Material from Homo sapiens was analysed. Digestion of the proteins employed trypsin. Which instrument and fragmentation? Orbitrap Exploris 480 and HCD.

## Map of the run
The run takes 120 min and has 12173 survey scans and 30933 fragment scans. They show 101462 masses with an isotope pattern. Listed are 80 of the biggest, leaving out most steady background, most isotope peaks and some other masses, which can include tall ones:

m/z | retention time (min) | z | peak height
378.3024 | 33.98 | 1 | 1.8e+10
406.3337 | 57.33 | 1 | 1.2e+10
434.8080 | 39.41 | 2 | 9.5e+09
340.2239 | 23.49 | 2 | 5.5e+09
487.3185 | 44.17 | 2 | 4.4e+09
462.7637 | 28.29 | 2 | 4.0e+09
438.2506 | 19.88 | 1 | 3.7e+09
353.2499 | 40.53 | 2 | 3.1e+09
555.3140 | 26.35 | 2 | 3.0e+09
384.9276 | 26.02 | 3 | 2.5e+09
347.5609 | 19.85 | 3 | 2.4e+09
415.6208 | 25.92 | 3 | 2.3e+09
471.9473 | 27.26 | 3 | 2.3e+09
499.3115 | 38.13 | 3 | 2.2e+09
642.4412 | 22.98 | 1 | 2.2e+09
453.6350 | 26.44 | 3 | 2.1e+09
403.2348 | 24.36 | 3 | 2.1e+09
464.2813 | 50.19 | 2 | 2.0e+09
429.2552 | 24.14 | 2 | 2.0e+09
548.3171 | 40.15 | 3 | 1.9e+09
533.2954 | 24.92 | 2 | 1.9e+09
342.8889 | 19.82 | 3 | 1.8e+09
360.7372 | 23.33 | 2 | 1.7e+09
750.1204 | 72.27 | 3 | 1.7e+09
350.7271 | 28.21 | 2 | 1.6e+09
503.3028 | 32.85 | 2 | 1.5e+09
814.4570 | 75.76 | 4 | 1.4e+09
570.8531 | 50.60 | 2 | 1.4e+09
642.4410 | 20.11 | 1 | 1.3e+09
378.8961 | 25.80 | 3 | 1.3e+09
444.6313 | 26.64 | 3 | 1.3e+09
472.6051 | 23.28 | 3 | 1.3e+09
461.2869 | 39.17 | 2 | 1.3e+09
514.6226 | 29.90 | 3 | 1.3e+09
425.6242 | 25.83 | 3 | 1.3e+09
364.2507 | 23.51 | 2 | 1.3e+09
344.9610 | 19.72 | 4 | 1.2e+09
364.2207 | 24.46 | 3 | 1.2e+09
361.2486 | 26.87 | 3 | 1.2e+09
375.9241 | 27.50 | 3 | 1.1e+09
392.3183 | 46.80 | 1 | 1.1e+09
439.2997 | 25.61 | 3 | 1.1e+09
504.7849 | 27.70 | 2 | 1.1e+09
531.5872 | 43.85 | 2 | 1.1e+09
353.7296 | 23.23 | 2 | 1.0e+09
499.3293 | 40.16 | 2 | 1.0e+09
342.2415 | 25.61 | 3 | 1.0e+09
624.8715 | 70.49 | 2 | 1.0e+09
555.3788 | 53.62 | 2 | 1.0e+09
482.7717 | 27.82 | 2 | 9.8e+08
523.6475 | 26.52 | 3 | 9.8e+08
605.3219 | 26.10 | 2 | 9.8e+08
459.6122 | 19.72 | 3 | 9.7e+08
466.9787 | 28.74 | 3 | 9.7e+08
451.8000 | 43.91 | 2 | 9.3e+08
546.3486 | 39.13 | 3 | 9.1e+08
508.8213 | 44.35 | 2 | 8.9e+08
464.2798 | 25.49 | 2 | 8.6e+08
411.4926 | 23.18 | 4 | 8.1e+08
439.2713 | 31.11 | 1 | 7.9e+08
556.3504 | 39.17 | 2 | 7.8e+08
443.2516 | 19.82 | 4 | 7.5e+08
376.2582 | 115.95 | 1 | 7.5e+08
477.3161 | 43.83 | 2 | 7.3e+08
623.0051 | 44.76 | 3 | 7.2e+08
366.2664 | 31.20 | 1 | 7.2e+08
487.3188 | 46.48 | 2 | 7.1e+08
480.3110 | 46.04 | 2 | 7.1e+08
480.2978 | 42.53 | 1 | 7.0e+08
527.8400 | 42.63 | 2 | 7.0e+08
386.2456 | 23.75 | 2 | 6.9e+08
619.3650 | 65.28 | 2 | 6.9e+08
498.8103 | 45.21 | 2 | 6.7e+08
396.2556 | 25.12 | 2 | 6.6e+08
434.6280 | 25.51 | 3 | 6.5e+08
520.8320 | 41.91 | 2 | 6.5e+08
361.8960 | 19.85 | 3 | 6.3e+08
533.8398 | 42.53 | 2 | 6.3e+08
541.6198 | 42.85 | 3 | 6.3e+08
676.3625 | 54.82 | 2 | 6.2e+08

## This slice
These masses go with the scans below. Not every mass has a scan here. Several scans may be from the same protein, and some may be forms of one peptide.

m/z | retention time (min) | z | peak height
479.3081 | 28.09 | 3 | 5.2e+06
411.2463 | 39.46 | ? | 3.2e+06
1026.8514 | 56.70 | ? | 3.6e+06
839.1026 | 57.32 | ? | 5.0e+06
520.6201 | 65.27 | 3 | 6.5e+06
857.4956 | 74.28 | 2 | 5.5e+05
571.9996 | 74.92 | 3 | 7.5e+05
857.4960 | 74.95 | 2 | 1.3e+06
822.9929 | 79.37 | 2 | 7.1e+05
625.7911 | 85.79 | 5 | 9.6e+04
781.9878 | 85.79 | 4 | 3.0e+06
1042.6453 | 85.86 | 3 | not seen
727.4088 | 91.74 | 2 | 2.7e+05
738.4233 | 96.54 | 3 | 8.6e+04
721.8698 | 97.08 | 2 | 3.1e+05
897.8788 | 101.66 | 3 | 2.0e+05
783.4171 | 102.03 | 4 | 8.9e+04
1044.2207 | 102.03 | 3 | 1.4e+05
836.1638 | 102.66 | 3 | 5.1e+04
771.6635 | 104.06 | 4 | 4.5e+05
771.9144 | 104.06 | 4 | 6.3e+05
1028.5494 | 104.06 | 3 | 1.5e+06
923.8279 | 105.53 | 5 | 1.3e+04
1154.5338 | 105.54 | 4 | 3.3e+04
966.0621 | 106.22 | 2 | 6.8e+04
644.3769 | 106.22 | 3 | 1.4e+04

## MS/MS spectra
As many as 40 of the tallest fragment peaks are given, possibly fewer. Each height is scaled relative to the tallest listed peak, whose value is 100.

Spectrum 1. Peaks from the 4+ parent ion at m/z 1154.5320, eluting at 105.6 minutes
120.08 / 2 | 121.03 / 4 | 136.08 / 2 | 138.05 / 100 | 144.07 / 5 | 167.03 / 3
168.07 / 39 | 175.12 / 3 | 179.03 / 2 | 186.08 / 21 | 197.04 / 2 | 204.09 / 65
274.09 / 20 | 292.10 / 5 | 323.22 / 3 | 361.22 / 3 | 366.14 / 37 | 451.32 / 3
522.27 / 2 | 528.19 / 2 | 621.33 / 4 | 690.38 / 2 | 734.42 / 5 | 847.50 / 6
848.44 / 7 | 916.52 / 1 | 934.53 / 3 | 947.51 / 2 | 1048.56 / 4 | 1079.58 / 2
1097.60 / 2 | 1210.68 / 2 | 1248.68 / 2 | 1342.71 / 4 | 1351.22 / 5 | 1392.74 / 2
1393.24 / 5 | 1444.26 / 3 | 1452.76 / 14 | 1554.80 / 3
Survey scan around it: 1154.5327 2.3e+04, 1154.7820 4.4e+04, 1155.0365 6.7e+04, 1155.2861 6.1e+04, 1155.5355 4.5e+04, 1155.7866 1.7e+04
Rank 1: (tmtpro)-GC(cam)VLLSYLN(HexNAc4Hex5NeuAc1)ETVTVSASLESVR (strong)
Protein: Alpha-2-macroglobulin (A2M, P01023)
Peak assignments: imm. Y = 136.08, ox HexNAc fragment = 138.05, ox HexNAc fragment = 144.07, ox HexNAc-2H2O = 168.07, y1 = 175.12, ox HexNAc-H2O = 186.08, ox HexNAc = 204.09, ox NeuAc-H2O = 274.09, ox NeuAc = 292.10, y3 = 361.22, ox HexHexNAc = 366.14, b2 = 522.27, ox Hex2HexNAc = 528.19, b3 = 621.33, y6 = 690.38, b4 = 734.42, b5 = 847.50, y8 = 848.44, b6-18 = 916.52, b6 = 934.53, y9 = 947.51, y10 = 1048.56, b7-18 = 1079.58, b7 = 1097.60, b8 = 1210.68, y12 = 1248.68, Y0^2 = 1351.22, Y1^2 = 1452.76, b11 = 1554.80

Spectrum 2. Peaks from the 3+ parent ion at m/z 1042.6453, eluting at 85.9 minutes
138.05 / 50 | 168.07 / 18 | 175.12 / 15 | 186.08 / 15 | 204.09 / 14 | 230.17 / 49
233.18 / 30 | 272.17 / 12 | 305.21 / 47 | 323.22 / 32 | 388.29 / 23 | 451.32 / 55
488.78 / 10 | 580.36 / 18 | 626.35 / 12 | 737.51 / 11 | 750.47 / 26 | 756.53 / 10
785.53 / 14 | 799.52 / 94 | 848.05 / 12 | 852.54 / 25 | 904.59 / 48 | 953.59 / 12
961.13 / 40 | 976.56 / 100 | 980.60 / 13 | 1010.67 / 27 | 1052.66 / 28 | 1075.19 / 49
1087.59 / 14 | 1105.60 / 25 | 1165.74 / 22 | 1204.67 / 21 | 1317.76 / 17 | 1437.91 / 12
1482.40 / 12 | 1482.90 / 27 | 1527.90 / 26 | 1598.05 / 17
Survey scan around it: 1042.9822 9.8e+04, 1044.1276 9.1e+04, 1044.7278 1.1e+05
Rank 1: (tmtpro)-K(tmtpro)DTVIK(tmtpro)PLLVEPEGLEK(tmtpro) selected as M+1 (very strong)
Protein: Alpha-2-macroglobulin (A2M, P01023)
Peak assignments: whole tag = 305.21, y1 = 451.32, y6^2 = 488.78, y2 = 580.36, b1 = 737.51, y4 = 750.47, int. IK(tmtpro)PL = 756.53, b6^2 = 799.52, b7^2 = 848.05, b2 = 852.54, b8^2 = 904.59, b3 = 953.59, b9^2 = 961.13, y6 = 976.56, y12^2 = 980.60, b10^2 = 1010.67, b4 = 1052.66, b11^2 = 1075.19, y7-18 = 1087.59, y7 = 1105.60, b5 = 1165.74, y8 = 1204.67, y9 = 1317.76, y11 = 1527.90, b6 = 1598.05

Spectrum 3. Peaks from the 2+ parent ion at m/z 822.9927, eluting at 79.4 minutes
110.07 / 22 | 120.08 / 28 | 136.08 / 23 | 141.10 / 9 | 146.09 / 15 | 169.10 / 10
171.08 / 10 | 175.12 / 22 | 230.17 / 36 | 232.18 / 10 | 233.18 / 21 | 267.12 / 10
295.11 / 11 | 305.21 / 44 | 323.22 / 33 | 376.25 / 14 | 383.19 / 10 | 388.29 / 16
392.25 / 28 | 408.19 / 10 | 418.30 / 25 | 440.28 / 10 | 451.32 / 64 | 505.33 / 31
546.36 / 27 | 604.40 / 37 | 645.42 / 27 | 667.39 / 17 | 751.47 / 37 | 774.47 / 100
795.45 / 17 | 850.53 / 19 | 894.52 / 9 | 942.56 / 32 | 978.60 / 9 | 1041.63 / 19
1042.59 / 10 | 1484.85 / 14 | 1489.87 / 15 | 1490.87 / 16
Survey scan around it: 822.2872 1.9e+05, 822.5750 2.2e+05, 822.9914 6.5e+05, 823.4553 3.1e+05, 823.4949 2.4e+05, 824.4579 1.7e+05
Rank 1: (tmtpro)-SLVFVQTDK(tmtpro) (very strong)
Protein: Alpha-2-macroglobulin (A2M, P01023) (or a close relative)
Peak assignments: imm. F = 120.08, whole tag = 305.21, b1 = 392.25, y1 = 451.32, b2 = 505.33, b3 = 604.40, y3 = 667.39, b4 = 751.47, y4 = 795.45, b5 = 850.53, y5 = 894.52, b6 = 978.60

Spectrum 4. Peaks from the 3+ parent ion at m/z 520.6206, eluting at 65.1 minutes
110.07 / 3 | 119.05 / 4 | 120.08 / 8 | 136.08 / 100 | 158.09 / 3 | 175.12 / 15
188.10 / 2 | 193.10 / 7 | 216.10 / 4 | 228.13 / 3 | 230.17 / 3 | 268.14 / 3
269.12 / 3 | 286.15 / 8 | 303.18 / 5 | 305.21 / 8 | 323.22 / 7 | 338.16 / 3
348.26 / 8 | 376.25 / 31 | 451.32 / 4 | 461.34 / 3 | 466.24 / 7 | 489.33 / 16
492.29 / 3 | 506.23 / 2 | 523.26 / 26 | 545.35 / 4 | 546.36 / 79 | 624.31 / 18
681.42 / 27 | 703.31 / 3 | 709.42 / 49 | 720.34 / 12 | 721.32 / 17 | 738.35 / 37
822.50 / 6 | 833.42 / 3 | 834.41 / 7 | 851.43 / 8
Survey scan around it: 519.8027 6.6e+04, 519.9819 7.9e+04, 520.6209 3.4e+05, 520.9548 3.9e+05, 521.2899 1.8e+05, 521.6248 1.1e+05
Rank 1: (tmtpro)-AIGYLNTGYQR (very strong)
Protein: Alpha-2-macroglobulin (A2M, P01023)
Peak assignments: imm. Y = 136.08, y1-17 = 158.09, y1 = 175.12, int. NT-28 = 188.10, int. NT = 216.10, int. LN = 228.13, y2-17 = 286.15, y2 = 303.18, whole tag = 305.21, a1 = 348.26, b1 = 376.25, a2 = 461.34, y3 = 466.24, b2 = 489.33, y4-17 = 506.23, y4 = 523.26, b3 = 546.36, y5 = 624.31, a4 = 681.42, b4 = 709.42, y6-18 = 720.34, y6-17 = 721.32, y6 = 738.35, b5 = 822.50, y7-18 = 833.42, y7-17 = 834.41, y7 = 851.43

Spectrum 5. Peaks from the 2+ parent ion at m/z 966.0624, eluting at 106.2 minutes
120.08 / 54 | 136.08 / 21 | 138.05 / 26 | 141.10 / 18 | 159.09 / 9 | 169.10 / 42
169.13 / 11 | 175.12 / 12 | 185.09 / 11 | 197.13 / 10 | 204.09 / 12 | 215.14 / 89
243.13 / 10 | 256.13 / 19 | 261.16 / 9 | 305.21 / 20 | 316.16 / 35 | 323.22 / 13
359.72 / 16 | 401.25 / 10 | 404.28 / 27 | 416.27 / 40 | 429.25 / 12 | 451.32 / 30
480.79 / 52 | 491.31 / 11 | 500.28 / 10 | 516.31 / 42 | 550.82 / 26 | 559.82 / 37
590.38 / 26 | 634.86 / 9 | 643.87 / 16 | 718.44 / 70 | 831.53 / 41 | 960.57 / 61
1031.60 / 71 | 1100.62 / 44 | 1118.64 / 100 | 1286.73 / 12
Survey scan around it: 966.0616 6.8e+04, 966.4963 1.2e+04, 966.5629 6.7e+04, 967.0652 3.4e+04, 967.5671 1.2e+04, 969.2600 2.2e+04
Rank 1: (tmtpro)-VSVQLEASPAFLAVPV (very strong)
Protein: Alpha-2-macroglobulin (A2M, P01023)
Peak assignments: imm. F = 120.08, int. PA-28 = 141.10, int. PA = 169.10, int. SP = 185.09, y2-18 = 197.13, y2 = 215.14, int. LE = 243.13, int. ASP = 256.13, int. FL = 261.16, whole tag = 305.21, int. PAF = 316.16, b1 = 404.28, int. PAFL = 429.25, b2 = 491.31, int. PAFLA = 500.28, b3 = 590.38, b4 = 718.44, b5 = 831.53, b6 = 960.57, b7 = 1031.60, b8-18 = 1100.62, b8 = 1118.64, b10 = 1286.73

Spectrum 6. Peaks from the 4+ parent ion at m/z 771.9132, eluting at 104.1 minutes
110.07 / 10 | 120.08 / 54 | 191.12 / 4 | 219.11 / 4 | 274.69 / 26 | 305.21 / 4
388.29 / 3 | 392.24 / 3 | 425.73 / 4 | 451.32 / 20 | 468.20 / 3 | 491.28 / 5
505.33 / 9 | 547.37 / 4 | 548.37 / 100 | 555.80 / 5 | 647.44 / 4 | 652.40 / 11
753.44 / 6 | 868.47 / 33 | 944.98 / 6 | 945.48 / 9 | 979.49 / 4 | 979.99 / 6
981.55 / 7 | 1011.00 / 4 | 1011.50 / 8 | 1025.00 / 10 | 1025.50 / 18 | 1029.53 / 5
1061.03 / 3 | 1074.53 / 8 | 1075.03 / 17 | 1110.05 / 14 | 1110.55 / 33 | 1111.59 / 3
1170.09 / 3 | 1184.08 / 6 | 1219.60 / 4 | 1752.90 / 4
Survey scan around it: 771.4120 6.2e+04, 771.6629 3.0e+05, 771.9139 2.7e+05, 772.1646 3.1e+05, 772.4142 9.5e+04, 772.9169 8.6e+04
Rank 1: (tmtpro)-SLFTDLEAENDVLHC(cam)VAFAVPK(tmtpro) selected as M+1 (very strong)
Protein: Alpha-2-macroglobulin (A2M, P01023)
Peak assignments: imm. H = 110.07, imm. F = 120.08, int. AF-28 = 191.12, int. AF = 219.11, y2^2 = 274.69, whole tag = 305.21, b1 = 392.24, y1 = 451.32, int. HC(cam)VA = 468.20, b2 = 505.33, y2 = 548.37, y3 = 647.44, b3 = 652.40, b4 = 753.44, b5 = 868.47, b14^2 = 944.98, b14^2+i = 945.48, b6 = 981.55, b15^2 = 1025.00, b15^2+i = 1025.50, b16^2 = 1074.53, b16^2+i = 1075.03, b17^2 = 1110.05, b17^2+i = 1110.55

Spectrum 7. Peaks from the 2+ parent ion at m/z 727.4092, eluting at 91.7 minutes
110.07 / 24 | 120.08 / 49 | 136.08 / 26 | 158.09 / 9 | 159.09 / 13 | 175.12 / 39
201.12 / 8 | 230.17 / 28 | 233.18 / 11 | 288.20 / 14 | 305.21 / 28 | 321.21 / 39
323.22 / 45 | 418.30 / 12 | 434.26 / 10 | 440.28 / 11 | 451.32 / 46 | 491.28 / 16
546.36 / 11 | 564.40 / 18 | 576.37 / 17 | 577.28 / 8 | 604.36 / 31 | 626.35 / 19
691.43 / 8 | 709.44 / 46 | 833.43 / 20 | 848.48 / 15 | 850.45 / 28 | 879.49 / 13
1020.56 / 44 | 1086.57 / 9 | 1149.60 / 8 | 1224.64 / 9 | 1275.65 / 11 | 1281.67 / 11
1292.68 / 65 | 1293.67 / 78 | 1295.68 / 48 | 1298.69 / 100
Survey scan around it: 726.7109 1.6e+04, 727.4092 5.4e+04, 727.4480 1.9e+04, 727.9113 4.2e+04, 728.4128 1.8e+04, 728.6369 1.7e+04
Rank 1: (tmtpro)-Q(deam)GIPFFGQVR (very strong)
Protein: Alpha-2-macroglobulin (A2M, P01023)
Peak assignments: imm. F = 120.08, y1-17 = 158.09, y1 = 175.12, whole tag = 305.21, b1 = 434.26, b2 = 491.28, a3 = 576.37, int. PFFGQ = 577.28, b3 = 604.36, y7-17 = 833.43, b5 = 848.48, y7 = 850.45, y9 = 1020.56

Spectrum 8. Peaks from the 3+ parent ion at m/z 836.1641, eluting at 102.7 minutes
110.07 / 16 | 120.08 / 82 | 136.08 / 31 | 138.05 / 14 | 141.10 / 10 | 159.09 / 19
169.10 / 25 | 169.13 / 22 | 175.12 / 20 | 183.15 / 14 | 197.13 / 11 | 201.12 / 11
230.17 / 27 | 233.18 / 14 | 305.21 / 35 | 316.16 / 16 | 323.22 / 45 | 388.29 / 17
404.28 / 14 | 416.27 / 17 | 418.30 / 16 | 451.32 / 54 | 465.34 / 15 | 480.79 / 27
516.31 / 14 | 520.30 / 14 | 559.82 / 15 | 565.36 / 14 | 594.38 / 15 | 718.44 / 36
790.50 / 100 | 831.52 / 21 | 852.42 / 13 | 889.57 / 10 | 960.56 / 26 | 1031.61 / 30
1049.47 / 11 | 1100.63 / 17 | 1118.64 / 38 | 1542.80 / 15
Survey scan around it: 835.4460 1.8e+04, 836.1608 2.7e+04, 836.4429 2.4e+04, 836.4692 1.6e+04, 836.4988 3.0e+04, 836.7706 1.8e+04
Compared with scan 5, this peptide measures about 575.36 Da heavier. Recurring here: that scan's b1, b4, b5, b6, b7 and b8. Shifted by that mass: scan 5's y2 to 790.50 (y4 here).
Rank 1: (tmtpro)-VSVQLEASPAFLAVPVE(me)K(tmtpro) (strong)
Protein: Alpha-2-macroglobulin (A2M, P01023)
Peak assignments: imm. F = 120.08, int. PA-28 = 141.10, int. PA = 169.10, int. VP-28 = 169.13, int. VP = 197.13, whole tag = 305.21, int. PAF = 316.16, b1 = 404.28, y1 = 451.32, y2 = 594.38, b4 = 718.44, y4 = 790.50, b5 = 831.52, y5 = 889.57, b6 = 960.56, b7 = 1031.61, b8-18 = 1100.63, b8 = 1118.64

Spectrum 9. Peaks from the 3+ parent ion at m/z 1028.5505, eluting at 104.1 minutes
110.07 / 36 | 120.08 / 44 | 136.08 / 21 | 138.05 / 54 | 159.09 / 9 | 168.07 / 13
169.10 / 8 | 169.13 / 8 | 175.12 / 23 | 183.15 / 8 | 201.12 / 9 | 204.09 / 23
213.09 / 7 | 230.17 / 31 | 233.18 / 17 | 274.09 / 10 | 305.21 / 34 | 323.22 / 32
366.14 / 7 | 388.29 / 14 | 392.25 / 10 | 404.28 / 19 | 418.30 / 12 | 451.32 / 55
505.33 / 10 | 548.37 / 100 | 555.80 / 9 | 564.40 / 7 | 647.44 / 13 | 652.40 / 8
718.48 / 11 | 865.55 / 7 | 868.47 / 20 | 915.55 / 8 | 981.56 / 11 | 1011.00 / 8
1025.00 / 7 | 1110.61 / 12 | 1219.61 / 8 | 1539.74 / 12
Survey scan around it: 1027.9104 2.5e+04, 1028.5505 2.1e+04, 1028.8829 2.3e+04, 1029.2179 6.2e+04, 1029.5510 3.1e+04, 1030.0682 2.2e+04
Rank 1: (tmtpro)-SLFTDLEAENDVLHC(cam)VAFAVPK(tmtpro) (very strong)
Protein: Alpha-2-macroglobulin (A2M, P01023)
Peak assignments: imm. H = 110.07, imm. F = 120.08, whole tag = 305.21, b1 = 392.25, y1 = 451.32, b2 = 505.33, y2 = 548.37, y3 = 647.44, b3 = 652.40, y4 = 718.48, y5 = 865.55, b5 = 868.47, b6 = 981.56, b15^2 = 1025.00, b7 = 1110.61, b11 = 1539.74

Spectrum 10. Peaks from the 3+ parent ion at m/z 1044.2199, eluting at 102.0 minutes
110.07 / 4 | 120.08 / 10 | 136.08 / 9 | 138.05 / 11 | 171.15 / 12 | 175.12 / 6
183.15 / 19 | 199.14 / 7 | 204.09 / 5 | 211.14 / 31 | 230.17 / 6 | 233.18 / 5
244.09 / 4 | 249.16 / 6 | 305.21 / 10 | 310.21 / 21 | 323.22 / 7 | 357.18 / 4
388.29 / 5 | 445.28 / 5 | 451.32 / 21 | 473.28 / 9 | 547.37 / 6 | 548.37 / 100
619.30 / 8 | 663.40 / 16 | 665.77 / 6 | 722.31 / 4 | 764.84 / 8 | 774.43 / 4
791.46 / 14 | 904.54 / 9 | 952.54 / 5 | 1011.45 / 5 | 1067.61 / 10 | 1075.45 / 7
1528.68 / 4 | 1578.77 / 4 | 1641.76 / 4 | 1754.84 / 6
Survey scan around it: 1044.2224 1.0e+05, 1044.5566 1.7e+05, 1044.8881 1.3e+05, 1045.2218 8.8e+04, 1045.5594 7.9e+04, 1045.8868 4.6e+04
Rank 1: VVSM(ox)DENFHPLNELIPLVYIQDPK(tmtpro) (strong)
Protein: Alpha-2-macroglobulin (A2M, P01023)
Peak assignments: imm. H = 110.07, imm. F = 120.08, imm. Y = 136.08, a2 = 171.15, int. PL-28 = 183.15, b2 = 199.14, int. PL = 211.14, int. EN = 244.09, whole tag = 305.21, int. PLV = 310.21, int. LNE = 357.18, y1 = 451.32, int. PLVY = 473.28, y2 = 548.37, y3 = 663.40, b13^2 = 764.84, y4-17 = 774.43, y4 = 791.46, y5 = 904.54, b9-64 = 1011.45, y6 = 1067.61, b9 = 1075.45, b13 = 1528.68, b14 = 1641.76, b15 = 1754.84

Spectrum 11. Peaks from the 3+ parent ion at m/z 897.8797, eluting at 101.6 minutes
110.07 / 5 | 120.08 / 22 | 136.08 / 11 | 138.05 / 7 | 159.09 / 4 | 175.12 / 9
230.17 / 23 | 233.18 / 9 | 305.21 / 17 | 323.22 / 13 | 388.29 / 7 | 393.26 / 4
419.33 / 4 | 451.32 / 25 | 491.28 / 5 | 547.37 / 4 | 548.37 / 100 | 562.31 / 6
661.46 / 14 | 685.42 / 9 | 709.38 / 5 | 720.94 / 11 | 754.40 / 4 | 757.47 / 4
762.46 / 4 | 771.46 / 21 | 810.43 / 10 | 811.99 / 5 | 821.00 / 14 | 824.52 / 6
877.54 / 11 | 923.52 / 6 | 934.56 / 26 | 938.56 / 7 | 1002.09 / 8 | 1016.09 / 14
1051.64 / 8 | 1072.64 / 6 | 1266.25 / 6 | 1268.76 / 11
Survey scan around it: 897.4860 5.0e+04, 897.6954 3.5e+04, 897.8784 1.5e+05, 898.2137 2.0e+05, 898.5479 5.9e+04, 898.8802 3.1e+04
Rank 1: no peptide assigned

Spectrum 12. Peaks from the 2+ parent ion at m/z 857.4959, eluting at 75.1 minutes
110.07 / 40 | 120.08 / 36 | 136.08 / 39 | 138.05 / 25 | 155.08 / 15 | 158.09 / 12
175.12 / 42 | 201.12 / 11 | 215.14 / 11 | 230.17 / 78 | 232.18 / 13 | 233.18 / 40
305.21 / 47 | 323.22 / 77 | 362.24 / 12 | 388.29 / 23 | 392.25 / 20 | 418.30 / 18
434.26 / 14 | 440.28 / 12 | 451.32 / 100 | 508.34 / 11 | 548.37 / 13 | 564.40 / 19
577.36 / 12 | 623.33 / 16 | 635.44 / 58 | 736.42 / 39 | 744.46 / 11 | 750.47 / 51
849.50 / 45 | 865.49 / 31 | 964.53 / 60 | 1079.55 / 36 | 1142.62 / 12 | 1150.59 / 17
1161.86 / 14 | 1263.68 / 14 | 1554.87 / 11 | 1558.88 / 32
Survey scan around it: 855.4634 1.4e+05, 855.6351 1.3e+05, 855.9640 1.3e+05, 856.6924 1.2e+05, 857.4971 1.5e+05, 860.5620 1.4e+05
Rank 1: (tmtpro)-SSGSLLN(deam)N(deam)AIK(tmtpro) (very strong)
Protein: Alpha-2-macroglobulin (A2M, P01023) (or a close relative)
Peak assignments: int. SL = 201.12, whole tag = 305.21, b1 = 392.25, y1 = 451.32, y2 = 564.40, b4 = 623.33, y3 = 635.44, b5 = 736.42, y4 = 750.47, b6 = 849.50, y5 = 865.49, b7 = 964.53, b8 = 1079.55, b9 = 1150.59, b10 = 1263.68

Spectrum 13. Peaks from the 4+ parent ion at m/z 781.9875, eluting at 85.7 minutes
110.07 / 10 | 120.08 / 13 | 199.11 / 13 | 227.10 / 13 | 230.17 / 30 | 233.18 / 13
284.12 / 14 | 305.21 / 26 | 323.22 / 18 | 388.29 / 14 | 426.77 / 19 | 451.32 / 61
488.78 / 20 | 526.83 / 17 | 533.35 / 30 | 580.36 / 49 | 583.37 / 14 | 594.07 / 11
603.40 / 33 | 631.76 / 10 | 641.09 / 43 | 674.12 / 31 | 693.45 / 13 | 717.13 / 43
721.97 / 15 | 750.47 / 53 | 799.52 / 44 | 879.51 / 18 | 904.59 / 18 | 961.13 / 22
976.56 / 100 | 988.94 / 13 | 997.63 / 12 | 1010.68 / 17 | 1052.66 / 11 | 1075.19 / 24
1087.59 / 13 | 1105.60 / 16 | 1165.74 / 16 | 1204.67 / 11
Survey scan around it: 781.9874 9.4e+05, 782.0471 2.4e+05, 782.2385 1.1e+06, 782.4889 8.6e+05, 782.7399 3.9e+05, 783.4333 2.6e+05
Rank 1: (tmtpro)-K(tmtpro)DTVIK(tmtpro)PLLVEPEGLEK(tmtpro) (very strong)
Protein: Alpha-2-macroglobulin (A2M, P01023)
Peak assignments: int. EP-28 = 199.11, int. EP = 227.10, int. PEG = 284.12, whole tag = 305.21, b2^2 = 426.77, y1 = 451.32, y6^2 = 488.78, b4^2 = 526.83, b6^3 = 533.35, y2 = 580.36, b5^2 = 583.37, b8^3 = 603.40, b9^3 = 641.09, b10^3 = 674.12, y3 = 693.45, b11^3 = 717.13, y4 = 750.47, b6^2 = 799.52, y5 = 879.51, b8^2 = 904.59, b9^2 = 961.13, y6 = 976.56, b10^2 = 1010.68, b4 = 1052.66, b11^2 = 1075.19, y7-18 = 1087.59, y7 = 1105.60, b5 = 1165.74, y8 = 1204.67

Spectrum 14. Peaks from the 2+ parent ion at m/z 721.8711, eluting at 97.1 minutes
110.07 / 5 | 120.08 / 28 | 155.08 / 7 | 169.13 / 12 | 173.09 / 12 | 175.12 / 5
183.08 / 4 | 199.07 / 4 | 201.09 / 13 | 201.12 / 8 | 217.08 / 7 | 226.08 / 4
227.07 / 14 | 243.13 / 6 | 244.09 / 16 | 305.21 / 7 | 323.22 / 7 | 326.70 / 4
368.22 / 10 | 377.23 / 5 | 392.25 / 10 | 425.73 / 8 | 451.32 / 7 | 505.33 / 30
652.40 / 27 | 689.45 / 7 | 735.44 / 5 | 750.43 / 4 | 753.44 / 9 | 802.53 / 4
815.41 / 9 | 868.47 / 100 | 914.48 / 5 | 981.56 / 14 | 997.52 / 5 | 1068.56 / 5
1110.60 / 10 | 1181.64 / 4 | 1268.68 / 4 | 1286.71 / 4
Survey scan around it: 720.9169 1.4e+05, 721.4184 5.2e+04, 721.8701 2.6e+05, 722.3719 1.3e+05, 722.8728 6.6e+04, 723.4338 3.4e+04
Compared with scan 9, the neutral mass is about 1640.90 Da lighter. Shared peaks include scan 9's b1, b2, b3, b5, b6 and b7.
Rank 1: (tmtpro)-SLFTDLEAEN (very strong)
Protein: Alpha-2-macroglobulin (A2M, P01023)
Peak assignments: imm. F = 120.08, int. EA-28 = 173.09, int. EA-18 = 183.08, int. TD-18 = 199.07, int. EA = 201.09, int. TD = 217.08, int. LE = 243.13, y2-18 = 244.09, whole tag = 305.21, b1 = 392.25, b2 = 505.33, b3 = 652.40, b4-18 = 735.44, b4 = 753.44, b5 = 868.47, b6 = 981.56, b7 = 1110.60, b8 = 1181.64

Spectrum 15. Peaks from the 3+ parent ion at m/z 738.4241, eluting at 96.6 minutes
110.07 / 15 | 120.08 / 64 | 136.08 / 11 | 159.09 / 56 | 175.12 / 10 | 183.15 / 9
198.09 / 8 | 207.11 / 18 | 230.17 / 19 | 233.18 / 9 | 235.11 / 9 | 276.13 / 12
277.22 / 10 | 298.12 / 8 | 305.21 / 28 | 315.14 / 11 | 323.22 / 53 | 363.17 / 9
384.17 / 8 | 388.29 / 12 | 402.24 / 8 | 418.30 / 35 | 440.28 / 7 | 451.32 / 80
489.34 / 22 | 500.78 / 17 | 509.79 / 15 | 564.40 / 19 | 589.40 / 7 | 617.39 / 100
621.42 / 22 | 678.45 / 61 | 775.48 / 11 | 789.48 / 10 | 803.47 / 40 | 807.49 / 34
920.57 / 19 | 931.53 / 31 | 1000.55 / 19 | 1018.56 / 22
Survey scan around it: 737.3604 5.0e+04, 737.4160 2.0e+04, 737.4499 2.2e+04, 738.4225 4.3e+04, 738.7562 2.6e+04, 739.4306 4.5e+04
Rank 1: (tmtpro)-IAQWQSFQLEGGLK(tmtpro) (very strong)
Protein: Alpha-2-macroglobulin (A2M, P01023)
Peak assignments: imm. F = 120.08, imm. W = 159.09, int. SF-28 = 207.11, int. SF = 235.11, int. FQ = 276.13, whole tag = 305.21, int. QW = 315.14, int. QSF = 363.17, b1 = 418.30, y1 = 451.32, b2 = 489.34, y2 = 564.40, a3 = 589.40, b3 = 617.39, y3 = 621.42, y4 = 678.45, a4 = 775.48, y5-18 = 789.48, b4 = 803.47, y5 = 807.49, y6 = 920.57, b5 = 931.53, b6-18 = 1000.55, b6 = 1018.56

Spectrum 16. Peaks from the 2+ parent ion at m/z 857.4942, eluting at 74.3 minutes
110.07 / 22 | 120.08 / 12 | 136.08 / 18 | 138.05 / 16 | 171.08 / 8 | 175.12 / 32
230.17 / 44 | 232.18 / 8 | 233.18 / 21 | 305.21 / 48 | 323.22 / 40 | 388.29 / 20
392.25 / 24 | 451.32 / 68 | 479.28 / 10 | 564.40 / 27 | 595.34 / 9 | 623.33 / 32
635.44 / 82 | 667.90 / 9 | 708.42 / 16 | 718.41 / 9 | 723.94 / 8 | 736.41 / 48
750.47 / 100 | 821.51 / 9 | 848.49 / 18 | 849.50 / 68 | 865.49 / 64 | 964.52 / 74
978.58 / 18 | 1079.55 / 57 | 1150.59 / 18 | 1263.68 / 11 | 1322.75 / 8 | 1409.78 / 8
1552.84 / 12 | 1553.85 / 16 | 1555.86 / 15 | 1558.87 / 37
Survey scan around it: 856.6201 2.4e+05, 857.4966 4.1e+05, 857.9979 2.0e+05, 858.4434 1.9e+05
The same precursor as scan 12. Shared peaks include scan 12's b8, b9, b10, y1, y2, y3, y4 and y5.
Rank 1: (tmtpro)-SSGSLLN(deam)N(deam)AIK(tmtpro) (very strong)
Protein: Alpha-2-macroglobulin (A2M, P01023) (or a close relative)
Peak assignments: whole tag = 305.21, b1 = 392.25, y1 = 451.32, b2 = 479.28, y2 = 564.40, b4 = 623.33, y3 = 635.44, a5 = 708.42, b5-18 = 718.41, b5 = 736.41, y4 = 750.47, a6 = 821.51, prec-18^2 = 848.49, b6 = 849.50, y5 = 865.49, b7 = 964.52, y6 = 978.58, b8 = 1079.55, b9 = 1150.59, b10 = 1263.68, y10 = 1322.75

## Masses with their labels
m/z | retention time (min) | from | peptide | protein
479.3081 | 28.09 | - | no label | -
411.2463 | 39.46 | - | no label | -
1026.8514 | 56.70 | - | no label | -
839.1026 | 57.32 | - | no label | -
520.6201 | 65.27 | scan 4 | (tmtpro)-AIGYLNTGYQR | A2M
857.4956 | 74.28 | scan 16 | (tmtpro)-SSGSLLN(deam)N(deam)AIK(tmtpro) | A2M (or a close relative)
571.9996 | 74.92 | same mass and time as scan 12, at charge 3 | (tmtpro)-SSGSLLN(deam)N(deam)AIK(tmtpro) | A2M (or a close relative)
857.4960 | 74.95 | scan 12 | (tmtpro)-SSGSLLN(deam)N(deam)AIK(tmtpro) | A2M (or a close relative)
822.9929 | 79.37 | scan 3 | (tmtpro)-SLVFVQTDK(tmtpro) | A2M (or a close relative)
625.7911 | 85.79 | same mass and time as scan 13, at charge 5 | (tmtpro)-K(tmtpro)DTVIK(tmtpro)PLLVEPEGLEK(tmtpro) | A2M
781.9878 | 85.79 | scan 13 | (tmtpro)-K(tmtpro)DTVIK(tmtpro)PLLVEPEGLEK(tmtpro) | A2M
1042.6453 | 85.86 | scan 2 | (tmtpro)-K(tmtpro)DTVIK(tmtpro)PLLVEPEGLEK(tmtpro) selected as M+1 | A2M
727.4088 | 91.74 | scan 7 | (tmtpro)-Q(deam)GIPFFGQVR | A2M
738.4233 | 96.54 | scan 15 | (tmtpro)-IAQWQSFQLEGGLK(tmtpro) | A2M
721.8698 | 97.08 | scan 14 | (tmtpro)-SLFTDLEAEN | A2M
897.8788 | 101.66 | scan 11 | no label | -
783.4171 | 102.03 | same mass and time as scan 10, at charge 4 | VVSM(ox)DENFHPLNELIPLVYIQDPK(tmtpro) | A2M
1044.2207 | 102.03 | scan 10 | VVSM(ox)DENFHPLNELIPLVYIQDPK(tmtpro) | A2M
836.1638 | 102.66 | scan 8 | (tmtpro)-VSVQLEASPAFLAVPVE(me)K(tmtpro) | A2M
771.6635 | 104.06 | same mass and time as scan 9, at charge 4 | (tmtpro)-SLFTDLEAENDVLHC(cam)VAFAVPK(tmtpro) | A2M
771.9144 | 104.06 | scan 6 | (tmtpro)-SLFTDLEAENDVLHC(cam)VAFAVPK(tmtpro) selected as M+1 | A2M
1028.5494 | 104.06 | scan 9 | (tmtpro)-SLFTDLEAENDVLHC(cam)VAFAVPK(tmtpro) | A2M
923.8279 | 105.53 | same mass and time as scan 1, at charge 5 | (tmtpro)-GC(cam)VLLSYLN(HexNAc4Hex5NeuAc1)ETVTVSASLESVR | A2M
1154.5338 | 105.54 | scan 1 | (tmtpro)-GC(cam)VLLSYLN(HexNAc4Hex5NeuAc1)ETVTVSASLESVR | A2M
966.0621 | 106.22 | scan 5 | (tmtpro)-VSVQLEASPAFLAVPV | A2M
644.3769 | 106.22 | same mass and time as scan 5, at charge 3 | (tmtpro)-VSVQLEASPAFLAVPV | A2M

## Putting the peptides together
- Scans 1, 2, 3, 4, 5, 6, 7, 8, 9, 10, 12, 13, 14, 15 and 16: 12 peptides of Alpha-2-macroglobulin (A2M, P01023). These scans cover residues 47-68, 72-93, 127-135, 148-171, 175-188, 361-370, 824-841, 896-912, 1004-1014 and 1082-1092 of its 1474 residues. 2 of the peptides could also come from a close relative.